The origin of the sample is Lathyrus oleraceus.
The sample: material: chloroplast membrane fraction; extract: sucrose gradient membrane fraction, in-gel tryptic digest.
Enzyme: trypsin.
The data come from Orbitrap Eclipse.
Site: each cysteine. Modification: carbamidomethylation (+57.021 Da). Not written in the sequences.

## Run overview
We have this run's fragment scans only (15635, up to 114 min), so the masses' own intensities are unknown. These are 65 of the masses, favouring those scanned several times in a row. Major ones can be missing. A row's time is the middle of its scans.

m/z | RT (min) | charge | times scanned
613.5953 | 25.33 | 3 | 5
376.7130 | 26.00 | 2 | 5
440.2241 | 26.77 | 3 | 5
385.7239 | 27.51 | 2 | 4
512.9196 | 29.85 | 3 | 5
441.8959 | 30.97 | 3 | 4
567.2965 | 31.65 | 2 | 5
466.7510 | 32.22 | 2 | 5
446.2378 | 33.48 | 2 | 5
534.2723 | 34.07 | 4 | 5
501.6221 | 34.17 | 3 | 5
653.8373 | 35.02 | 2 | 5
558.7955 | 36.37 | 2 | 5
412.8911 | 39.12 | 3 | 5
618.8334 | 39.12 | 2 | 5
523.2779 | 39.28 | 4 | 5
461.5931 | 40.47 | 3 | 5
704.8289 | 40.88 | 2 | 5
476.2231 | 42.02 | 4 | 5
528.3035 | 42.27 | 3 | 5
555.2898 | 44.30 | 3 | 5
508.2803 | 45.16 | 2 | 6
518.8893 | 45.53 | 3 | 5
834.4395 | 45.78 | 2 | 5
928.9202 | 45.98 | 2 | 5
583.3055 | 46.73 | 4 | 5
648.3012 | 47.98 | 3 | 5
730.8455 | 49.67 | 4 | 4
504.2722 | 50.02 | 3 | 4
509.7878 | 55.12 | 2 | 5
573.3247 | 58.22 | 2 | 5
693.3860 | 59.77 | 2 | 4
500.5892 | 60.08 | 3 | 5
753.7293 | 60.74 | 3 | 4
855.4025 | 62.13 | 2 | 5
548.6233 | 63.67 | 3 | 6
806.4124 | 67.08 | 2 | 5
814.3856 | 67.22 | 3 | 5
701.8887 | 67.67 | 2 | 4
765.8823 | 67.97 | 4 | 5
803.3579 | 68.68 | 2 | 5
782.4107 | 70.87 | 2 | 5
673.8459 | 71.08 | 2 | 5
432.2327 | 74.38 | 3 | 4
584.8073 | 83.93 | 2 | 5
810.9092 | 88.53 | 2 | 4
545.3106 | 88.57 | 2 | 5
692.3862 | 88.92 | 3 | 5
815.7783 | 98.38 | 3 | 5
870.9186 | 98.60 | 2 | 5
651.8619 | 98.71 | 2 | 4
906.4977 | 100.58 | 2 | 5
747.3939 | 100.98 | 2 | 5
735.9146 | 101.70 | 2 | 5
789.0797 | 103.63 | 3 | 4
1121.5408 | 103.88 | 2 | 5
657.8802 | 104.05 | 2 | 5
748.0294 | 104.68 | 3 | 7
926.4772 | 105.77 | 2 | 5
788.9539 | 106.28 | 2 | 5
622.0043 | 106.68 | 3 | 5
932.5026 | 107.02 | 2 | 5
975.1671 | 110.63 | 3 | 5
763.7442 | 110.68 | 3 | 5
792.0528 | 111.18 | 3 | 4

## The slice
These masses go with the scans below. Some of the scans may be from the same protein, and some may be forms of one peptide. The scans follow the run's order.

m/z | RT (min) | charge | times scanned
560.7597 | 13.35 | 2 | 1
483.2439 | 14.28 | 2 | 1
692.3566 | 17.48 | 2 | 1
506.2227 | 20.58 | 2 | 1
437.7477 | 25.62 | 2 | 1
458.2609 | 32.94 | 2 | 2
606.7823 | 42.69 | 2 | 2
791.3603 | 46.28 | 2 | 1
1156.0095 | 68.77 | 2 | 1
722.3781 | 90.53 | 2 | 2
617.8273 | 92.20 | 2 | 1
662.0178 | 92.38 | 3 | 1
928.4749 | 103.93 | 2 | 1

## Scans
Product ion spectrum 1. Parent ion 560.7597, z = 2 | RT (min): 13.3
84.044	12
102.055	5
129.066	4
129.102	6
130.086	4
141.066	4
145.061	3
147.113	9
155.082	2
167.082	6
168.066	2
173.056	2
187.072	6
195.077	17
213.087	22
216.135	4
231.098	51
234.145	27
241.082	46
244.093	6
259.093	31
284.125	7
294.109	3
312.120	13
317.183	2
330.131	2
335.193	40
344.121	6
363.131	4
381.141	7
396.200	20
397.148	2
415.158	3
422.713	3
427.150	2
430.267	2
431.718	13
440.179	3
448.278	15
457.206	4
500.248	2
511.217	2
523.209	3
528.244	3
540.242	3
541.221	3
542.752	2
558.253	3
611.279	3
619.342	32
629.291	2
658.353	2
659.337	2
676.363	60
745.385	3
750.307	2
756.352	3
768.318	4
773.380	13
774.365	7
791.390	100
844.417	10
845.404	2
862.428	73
Labelled peaks: no assignments
Likeliest peptide: no reliable match

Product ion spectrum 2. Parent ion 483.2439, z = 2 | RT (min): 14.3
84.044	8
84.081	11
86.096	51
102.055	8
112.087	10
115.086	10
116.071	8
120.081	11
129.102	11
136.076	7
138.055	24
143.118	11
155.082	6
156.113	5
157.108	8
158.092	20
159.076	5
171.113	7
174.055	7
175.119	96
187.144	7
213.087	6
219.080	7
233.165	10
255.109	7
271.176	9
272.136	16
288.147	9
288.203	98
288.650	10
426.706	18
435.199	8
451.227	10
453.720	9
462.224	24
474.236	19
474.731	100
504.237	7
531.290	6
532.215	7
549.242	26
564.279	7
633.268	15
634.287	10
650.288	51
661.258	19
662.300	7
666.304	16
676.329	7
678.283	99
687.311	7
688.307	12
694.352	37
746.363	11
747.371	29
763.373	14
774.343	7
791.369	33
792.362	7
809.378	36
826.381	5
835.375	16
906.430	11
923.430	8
Labelled peaks: immonium E-H2O (84.044) | immonium L/I (86.096) | immonium E (102.055) | immonium R-NH3 (112.087) | immonium Y (136.076) | y1-H2O (157.108) | y1-NH3 (158.092) | y1 (175.119) | b2-NH3 (255.109) | y2-NH3 (271.176) | b2 (272.136) | y2 (288.203) | b3 (435.199) | prec-H2O^2 (474.236) | prec-NH3^2 (474.731) | y4 (531.290) | b4-NH3 (532.215) | b4 (549.242) | a5 (650.288) | b5-NH3 (661.258) | b5 (678.283) | y5 (694.352) | a6 (763.373) | b6-NH3 (774.343) | b6 (791.369) | y6 (809.378)
Likeliest peptide: RDYNELR 99%

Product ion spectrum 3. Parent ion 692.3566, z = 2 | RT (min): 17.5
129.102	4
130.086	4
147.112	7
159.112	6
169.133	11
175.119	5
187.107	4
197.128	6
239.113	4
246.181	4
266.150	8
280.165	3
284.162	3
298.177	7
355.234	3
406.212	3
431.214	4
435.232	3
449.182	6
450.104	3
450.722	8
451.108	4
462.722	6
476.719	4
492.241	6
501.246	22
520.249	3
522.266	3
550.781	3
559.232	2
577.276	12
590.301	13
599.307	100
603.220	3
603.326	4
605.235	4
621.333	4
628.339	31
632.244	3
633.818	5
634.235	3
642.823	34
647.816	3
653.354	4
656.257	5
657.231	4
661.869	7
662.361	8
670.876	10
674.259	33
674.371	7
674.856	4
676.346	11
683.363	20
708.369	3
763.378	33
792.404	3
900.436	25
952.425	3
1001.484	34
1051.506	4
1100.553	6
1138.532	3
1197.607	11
Labelled peaks: y1-H2O (129.102) | y1-NH3 (130.086) | y1 (147.112) | a2 (159.112) | int PV-CO (169.133) | b2 (187.107) | int PV (197.128) | int TH (239.113) | y2 (246.181) | b3-H2O (266.150) | int PVT-H2O (280.165) | b3 (284.162) | int PVT (298.177) | y3 (406.212) | y8^2 (450.722) | y9-H2O^2 (492.241) | y9^2 (501.246) | int PVTHS (522.266) | y10^2 (550.781) | y5 (577.276) | y11-H2O^2 (590.301) | y11^2 (599.307) | b6-H2O (603.326) | b6 (621.333) | y12-H2O^2 (633.818) | y12^2 (642.823) | y6 (676.346) | b7 (708.369) | y7 (763.378) | y8 (900.436) | y9 (1001.484) | y10 (1100.553) | b11 (1138.532) | y11 (1197.607)
Likeliest peptide: VSPVTHSVGNCVK 99%

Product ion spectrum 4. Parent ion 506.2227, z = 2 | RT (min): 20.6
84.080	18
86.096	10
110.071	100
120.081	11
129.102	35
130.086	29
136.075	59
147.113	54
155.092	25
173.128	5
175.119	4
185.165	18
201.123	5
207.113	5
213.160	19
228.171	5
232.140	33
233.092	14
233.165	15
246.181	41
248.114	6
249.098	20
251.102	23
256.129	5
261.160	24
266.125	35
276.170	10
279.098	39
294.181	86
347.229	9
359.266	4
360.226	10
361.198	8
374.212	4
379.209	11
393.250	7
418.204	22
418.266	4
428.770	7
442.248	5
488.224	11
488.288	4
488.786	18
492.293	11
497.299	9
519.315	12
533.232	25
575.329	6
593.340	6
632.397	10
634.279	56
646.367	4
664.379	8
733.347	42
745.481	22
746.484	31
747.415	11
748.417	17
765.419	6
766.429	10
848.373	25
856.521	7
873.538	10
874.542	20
Labelled peaks: immonium Y (136.075) | y1 (175.119) | y2 (232.140) | a2 (251.102) | b2 (279.098) | y4 (418.204) | y5 (533.232) | y6 (634.279) | y7 (733.347) | y8 (848.373)
Likeliest peptide: YDVTDADGR 99%
Probable co-eluting peptide: HQLITATVK (2+, m/z 505.80): y1 (147.113) | y2 (246.181) | b2 (266.125) | y3 (347.229) | b3 (379.209) | y4 (418.266) | b4 (492.293) | y5 (519.315) | b5 (593.340) | y6 (632.397) | b6 (664.379) | y7 (745.481) | y8 (873.538)

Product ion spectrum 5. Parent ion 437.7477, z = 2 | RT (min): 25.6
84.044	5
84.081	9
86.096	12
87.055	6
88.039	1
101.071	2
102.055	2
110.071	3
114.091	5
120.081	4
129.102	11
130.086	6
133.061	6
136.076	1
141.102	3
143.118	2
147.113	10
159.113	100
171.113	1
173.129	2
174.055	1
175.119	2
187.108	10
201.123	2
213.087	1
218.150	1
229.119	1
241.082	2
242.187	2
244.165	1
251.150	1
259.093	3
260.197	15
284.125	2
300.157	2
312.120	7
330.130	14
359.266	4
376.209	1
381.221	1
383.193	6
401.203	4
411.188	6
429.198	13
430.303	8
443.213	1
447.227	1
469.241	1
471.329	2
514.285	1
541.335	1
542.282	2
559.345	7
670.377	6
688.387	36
Labelled peaks: immonium E-H2O (84.044) | immonium K-NH3 (84.081) | immonium L/I (86.096) | immonium E (102.055) | y1-H2O (129.102) | y1-NH3 (130.086) | int AV-CO (143.118) | y1 (147.113) | a2 (159.113) | int AV (171.113) | b2 (187.108) | int VE-CO (201.123) | int VE (229.119) | int EE-H2O (241.082) | y2-H2O (242.187) | int EE (259.093) | y2 (260.197) | int EAV (300.157) | int EEA-H2O (312.120) | int EEA (330.130) | y3 (359.266) | int VEEA (429.198) | y4 (430.303) | y5-H2O (541.335) | y5 (559.345) | y6-H2O (670.377) | y6 (688.387)
Likeliest peptide: SVEEAVIK 99%

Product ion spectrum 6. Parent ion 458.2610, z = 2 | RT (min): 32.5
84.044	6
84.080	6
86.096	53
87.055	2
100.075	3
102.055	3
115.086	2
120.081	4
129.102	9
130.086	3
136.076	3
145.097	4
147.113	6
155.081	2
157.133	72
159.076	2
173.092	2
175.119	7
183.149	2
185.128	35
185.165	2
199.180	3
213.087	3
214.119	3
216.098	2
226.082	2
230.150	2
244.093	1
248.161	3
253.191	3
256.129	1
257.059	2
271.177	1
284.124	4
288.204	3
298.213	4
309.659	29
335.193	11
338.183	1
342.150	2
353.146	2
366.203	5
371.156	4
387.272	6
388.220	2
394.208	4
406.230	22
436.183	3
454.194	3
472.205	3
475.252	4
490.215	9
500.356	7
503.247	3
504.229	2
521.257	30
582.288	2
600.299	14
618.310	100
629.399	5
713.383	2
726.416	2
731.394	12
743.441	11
Labelled peaks: immonium K-NH3 (84.080) | immonium L/I (86.096) | y1-H2O (129.102) | y1-NH3 (130.086) | y1 (147.113) | a2 (157.133) | int AS (159.076) | b2 (185.128) | int PN(+0.98) (213.087) | y2-H2O (230.150) | y2 (248.161) | int PN(+0.98)A (284.124) | b3 (298.213) | y6^2 (309.659) | y3 (335.193) | y7^2 (366.203) | int PN(+0.98)AS (371.156) | y4-H2O (388.220) | y4 (406.230) | int PN(+0.98)AST (472.205) | y5-H2O (503.247) | y5-NH3 (504.229) | y5 (521.257) | y6-H2O (600.299) | y6 (618.310) | y7-H2O (713.383) | y7 (731.394)
Likeliest peptide: ALLPN(+0.98)ASTK 99%

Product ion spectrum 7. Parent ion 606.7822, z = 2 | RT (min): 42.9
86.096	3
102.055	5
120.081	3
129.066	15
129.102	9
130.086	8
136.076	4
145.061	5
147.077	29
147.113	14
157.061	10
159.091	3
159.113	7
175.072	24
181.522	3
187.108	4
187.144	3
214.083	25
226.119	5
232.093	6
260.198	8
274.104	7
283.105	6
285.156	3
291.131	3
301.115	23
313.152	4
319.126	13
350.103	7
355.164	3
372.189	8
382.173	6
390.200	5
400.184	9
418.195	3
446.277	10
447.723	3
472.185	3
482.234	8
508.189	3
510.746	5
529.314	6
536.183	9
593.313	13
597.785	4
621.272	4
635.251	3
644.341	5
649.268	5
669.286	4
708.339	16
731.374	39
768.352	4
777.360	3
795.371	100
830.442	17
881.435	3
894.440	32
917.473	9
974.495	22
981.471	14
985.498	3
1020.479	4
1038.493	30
Labelled peaks: immonium L/I (86.096) | y1-H2O (129.102) | y1-NH3 (130.086) | int SG (145.061) | a2 (147.077) | y1 (147.113) | b2-H2O (157.061) | immonium W (159.091) | int SV-CO (159.113) | b2 (175.072) | int SV (187.108) | b3-H2O (214.083) | b3 (232.093) | y2 (260.198) | a4 (291.131) | b4-H2O (301.115) | b4 (319.126) | int SDM(+15.99) (350.103) | a5 (390.200) | b5-H2O (400.184) | b5 (418.195) | y3 (446.277) | y7^2 (447.723) | y8-H2O^2 (482.234) | y9-H2O^2 (510.746) | y4-CH4SO (529.314) | int SDM(+15.99)W (536.183) | y4 (593.313) | y5-CH4SO (644.341) | y5 (708.339) | y6-CH4SO (731.374) | y6-H2O (777.360) | y6 (795.371) | y7-CH4SO (830.442) | y7 (894.440) | y8-CH4SO (917.473) | y9-CH4SO (974.495) | y8 (981.471) | y9-H2O (1020.479) | y9 (1038.493)
Likeliest peptide: SSGSVSDM(+15.99)WIK 99%

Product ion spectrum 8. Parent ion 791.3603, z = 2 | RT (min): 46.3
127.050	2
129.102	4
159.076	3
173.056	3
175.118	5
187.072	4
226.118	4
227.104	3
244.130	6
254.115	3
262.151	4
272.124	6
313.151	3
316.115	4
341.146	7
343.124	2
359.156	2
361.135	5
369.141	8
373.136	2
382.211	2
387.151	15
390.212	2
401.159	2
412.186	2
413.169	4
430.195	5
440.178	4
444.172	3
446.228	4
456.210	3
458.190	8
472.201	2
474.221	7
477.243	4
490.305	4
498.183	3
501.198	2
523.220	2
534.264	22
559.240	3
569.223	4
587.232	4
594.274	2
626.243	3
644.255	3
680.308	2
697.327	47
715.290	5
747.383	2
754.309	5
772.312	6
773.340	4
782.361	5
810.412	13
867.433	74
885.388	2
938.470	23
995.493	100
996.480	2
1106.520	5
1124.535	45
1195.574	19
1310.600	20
Labelled peaks: int DA-CO (159.076) | b2 (173.056) | y1 (175.118) | int DA (187.072) | a3 (244.130) | b3-H2O (254.115) | y2 (262.151) | b3 (272.124) | int DAE (316.115) | a4 (359.156) | b4-H2O (369.141) | int DAEG (373.136) | b4 (387.151) | y3 (390.212) | a5 (430.195) | b5-H2O (440.178) | b5 (458.190) | y4 (477.243) | y5 (534.264) | a6 (559.240) | b6-H2O (569.223) | b6 (587.232) | b7-H2O (626.243) | b7 (644.255) | y6-NH3 (680.308) | y6 (697.327) | b8 (715.290) | b9-H2O (754.309) | b9 (772.312) | prec-H2O^2 (782.361) | y7 (810.412) | y8 (867.433) | b10 (885.388) | y9 (938.470) | y10 (995.493) | y11-H2O (1106.520) | y11 (1124.535) | y12 (1195.574) | y13 (1310.600)
Likeliest peptide: N(+0.98)GVDAEGAGIYGSQSR 99%

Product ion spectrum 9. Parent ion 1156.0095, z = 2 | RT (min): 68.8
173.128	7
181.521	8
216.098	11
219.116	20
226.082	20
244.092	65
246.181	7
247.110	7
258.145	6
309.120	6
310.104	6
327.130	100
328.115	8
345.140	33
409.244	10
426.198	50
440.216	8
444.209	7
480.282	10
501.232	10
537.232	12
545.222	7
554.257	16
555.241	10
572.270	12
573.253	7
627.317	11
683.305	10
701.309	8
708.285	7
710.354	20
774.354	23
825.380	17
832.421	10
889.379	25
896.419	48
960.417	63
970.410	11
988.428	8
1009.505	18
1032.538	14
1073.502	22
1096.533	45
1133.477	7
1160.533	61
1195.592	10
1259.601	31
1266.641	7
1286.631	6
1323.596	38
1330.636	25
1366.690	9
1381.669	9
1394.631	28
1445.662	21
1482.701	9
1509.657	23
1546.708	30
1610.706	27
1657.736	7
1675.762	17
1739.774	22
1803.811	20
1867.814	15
Labelled peaks: a2 (216.098) | b2-H2O (226.082) | b2 (244.092) | y2 (246.181) | int TVG (258.145) | b3-H2O (327.130) | b3-NH3 (328.115) | b3 (345.140) | y3 (409.244) | b4-H2O (426.198) | b4 (444.209) | y4 (480.282) | b5 (501.232) | b6-H2O (554.257) | b6-NH3 (555.241) | b6 (572.270) | y5 (627.317) | b7-H2O (683.305) | b7 (701.309) | y6-CH4SO (710.354) | y6 (774.354) | y7-CH4SO (825.380) | y7 (889.379) | y8-CH4SO (896.419) | y8 (960.417) | b10-H2O (970.410) | b10 (988.428) | y9-CH4SO (1009.505) | y9 (1073.502) | y10-CH4SO (1096.533) | b11-H2O (1133.477) | y10 (1160.533) | y11-CH4SO (1259.601) | y11 (1323.596) | y12-CH4SO (1330.636) | y12 (1394.631) | y13-CH4SO (1445.662) | y13 (1509.657) | y14-CH4SO (1546.708) | y14 (1610.706) | y15-CH4SO (1675.762) | y17-CH4SO (1803.811) | y17 (1867.814)
Likeliest peptide: NETVGAETDAYSIADM(+15.99)M(+15.99)AYVK 98%

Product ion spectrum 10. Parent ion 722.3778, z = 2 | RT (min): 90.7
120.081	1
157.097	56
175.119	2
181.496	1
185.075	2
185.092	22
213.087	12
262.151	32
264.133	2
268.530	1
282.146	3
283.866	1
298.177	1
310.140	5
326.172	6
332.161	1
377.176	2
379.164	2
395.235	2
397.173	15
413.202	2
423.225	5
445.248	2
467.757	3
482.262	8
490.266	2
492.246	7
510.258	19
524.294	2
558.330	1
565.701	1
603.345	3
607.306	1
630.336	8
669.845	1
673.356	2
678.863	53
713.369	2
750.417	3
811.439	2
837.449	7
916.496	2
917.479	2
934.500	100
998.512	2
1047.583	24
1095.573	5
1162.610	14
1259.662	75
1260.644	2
Labelled peaks: immonium F (120.081) | a2 (157.097) | y1 (175.119) | b2 (185.092) | int PD (213.087) | y2 (262.151) | b3-H2O (264.133) | b3 (282.146) | int LPS (298.177) | int PPD (310.140) | int PDL (326.172) | int PSF (332.161) | y3 (377.176) | b4-H2O (379.164) | b4 (397.173) | int DLPS (413.202) | int PPDL (423.225) | int LPSF (445.248) | y8^2 (467.757) | a5 (482.262) | y4 (490.266) | b5-H2O (492.246) | b5 (510.258) | y9^2 (524.294) | int PSFLL (558.330) | y5 (603.345) | b6 (607.306) | y11^2 (630.336) | int PSFLLD (673.356) | y12^2 (678.863) | prec-H2O^2 (713.369) | y6 (750.417) | y7 (837.449) | y8-H2O (916.496) | y8-NH3 (917.479) | y8 (934.500) | y9 (1047.583) | y10 (1162.610) | y11 (1259.662)
Likeliest peptide: SPPDLPSFLLDSR 99%

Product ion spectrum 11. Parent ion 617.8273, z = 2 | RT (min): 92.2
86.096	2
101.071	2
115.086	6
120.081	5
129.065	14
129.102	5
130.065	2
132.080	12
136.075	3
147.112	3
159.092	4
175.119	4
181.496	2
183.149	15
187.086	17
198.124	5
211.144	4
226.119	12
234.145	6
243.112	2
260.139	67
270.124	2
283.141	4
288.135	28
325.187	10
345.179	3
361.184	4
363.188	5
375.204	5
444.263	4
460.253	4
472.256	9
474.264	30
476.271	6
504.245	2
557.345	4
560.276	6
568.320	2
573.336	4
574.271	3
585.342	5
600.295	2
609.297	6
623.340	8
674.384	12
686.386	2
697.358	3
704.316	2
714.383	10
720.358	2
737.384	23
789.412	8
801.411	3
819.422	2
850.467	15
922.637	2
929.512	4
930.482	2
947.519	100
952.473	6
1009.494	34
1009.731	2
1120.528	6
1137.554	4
Labelled peaks: immonium L/I (86.096) | immonium F (120.081) | y1-H2O (129.102) | y1 (147.112) | immonium W (159.092) | int PL-CO (183.149) | int PL (211.144) | y2 (234.145) | a2 (260.139) | b2-H2O (270.124) | b2 (288.135) | int PLN (325.187) | y3-H2O (345.179) | y3 (363.188) | int LNF (375.204) | int PLNF (472.256) | y8^2 (474.264) | y4 (476.271) | int NFLE (504.245) | int PLNFL (585.342) | y5 (623.340) | int PLNFLE (714.383) | y6-NH3 (720.358) | y6 (737.384) | y7 (850.467) | y8-H2O (929.512) | y8 (947.519)
Likeliest peptide: TWPLNFLESK 99%

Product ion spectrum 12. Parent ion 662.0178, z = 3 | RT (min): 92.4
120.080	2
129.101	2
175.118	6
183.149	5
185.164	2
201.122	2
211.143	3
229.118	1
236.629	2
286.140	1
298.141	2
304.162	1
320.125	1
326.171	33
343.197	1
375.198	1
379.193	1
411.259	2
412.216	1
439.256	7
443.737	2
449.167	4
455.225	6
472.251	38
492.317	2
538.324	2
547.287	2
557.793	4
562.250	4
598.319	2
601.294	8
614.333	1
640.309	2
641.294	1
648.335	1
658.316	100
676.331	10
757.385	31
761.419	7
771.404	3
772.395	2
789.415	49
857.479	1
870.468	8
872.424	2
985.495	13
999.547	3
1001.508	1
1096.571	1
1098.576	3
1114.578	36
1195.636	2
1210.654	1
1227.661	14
Labelled peaks: immonium F (120.080) | y1 (175.118) | int LD-CO (201.122) | b2-NH3 (211.143) | int LD (229.118) | y4^2 (236.629) | int VGE (286.140) | int EPA (298.141) | y2 (304.162) | int DGF (320.125) | b3-NH3 (326.171) | b3 (343.197) | y3 (375.198) | y7^2 (379.193) | int IPLD (439.256) | b8^2 (443.737) | int DGFE (449.167) | y4-NH3 (455.225) | y4 (472.251) | int PLDLV (538.324) | b5 (547.287) | b10^2 (557.793) | y11^2 (598.319) | y5 (601.294) | b11^2 (614.333) | y6-H2O (640.309) | y6-NH3 (641.294) | a6 (648.335) | y6 (658.316) | b6 (676.331) | y7 (757.385) | a7 (761.419) | b7-H2O (771.404) | b7-NH3 (772.395) | b7 (789.415) | y8 (870.468) | y9 (985.495) | b9 (999.547) | b10-H2O (1096.571) | y10 (1098.576) | b10 (1114.578) | y11 (1195.636) | b11 (1227.661)
Likeliest peptide: KVDGFEIPLDLVGEPAER 99%

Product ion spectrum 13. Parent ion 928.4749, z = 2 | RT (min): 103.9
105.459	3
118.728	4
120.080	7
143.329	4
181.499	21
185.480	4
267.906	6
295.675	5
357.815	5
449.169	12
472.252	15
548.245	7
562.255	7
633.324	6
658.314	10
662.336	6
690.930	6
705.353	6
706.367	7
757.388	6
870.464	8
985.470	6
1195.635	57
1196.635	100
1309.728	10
Relative to scan 12, this peptide measures about 128.10 Da lighter. The peaks in common include scan 12's y4, y6, y7, y8 and y11. Shifted by that mass: that scan's b6 to 548.245 (b5 here).
Labelled peaks: immonium F (120.080) | int DGFE (449.169) | y4 (472.252) | b5 (548.245) | y6 (658.314) | y7 (757.388) | y8 (870.464) | y11 (1195.635)
Likeliest peptide: VDGFEIPLDLVGEPAER 90%

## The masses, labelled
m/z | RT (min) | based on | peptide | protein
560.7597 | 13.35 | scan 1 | unlabelled | -
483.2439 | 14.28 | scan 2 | RDYNELR | ATP-dependent Clp protease proteolytic subunit (A0A9D5AAQ2)
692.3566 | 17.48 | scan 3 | VSPVTHSVGNCVK | Chloroplast phosphoenolpyruvate/phosphate translocator (A4UTS3)
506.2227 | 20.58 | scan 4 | YDVTDADGR | Protein LHCP TRANSLOCATION DEFECT (A0A9D4WX57)
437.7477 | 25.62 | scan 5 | SVEEAVIK | LETM1-like protein (A0A9D4W7Y5)
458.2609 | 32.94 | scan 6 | ALLPN(+0.98)ASTK | ATP-dependent Clp protease proteolytic subunit (A0A9D5AAQ2)
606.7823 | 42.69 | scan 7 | SSGSVSDM(+15.99)WIK | ATP-dependent Clp protease proteolytic subunit (A0A9D5AAQ2)
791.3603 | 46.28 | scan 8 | N(+0.98)GVDAEGAGIYGSQSR | Protein LHCP TRANSLOCATION DEFECT (A0A9D4WX57)
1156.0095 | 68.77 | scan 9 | NETVGAETDAYSIADM(+15.99)M(+15.99)AYVK | ATP-dependent Clp protease proteolytic subunit (A0A9D5AAQ2)
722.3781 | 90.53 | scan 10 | SPPDLPSFLLDSR | ATP-dependent Clp protease proteolytic subunit (A0A9D5AAQ2)
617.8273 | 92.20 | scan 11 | TWPLNFLESK | Cardiolipin synthase N-terminal domain-containing protein (A0A9D4WS54)
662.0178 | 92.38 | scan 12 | KVDGFEIPLDLVGEPAER | NAD(P)-binding domain-containing protein (A0A9D4YFR8)
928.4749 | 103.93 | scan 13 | VDGFEIPLDLVGEPAER | NAD(P)-binding domain-containing protein (A0A9D4YFR8)

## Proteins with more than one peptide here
- Scans 2, 6, 7, 9 and 10: 5 peptides of ATP-dependent Clp protease proteolytic subunit (KIW84_065795, A0A9D5AAQ2). These scans cover residues 148-160, 206-226, 254-262, 271-281 and 342-348 of its 368 residues.
- Scans 4 and 8: 2 peptides of Protein LHCP TRANSLOCATION DEFECT (KIW84_056041, A0A9D4WX57). These scans cover residues 66-81 and 145-153 of its 175 residues.
- Scans 12 and 13: 2 peptides of NAD(P)-binding domain-containing protein (KIW84_024032, A0A9D4YFR8). These scans cover residues 221-238 of its 300 residues.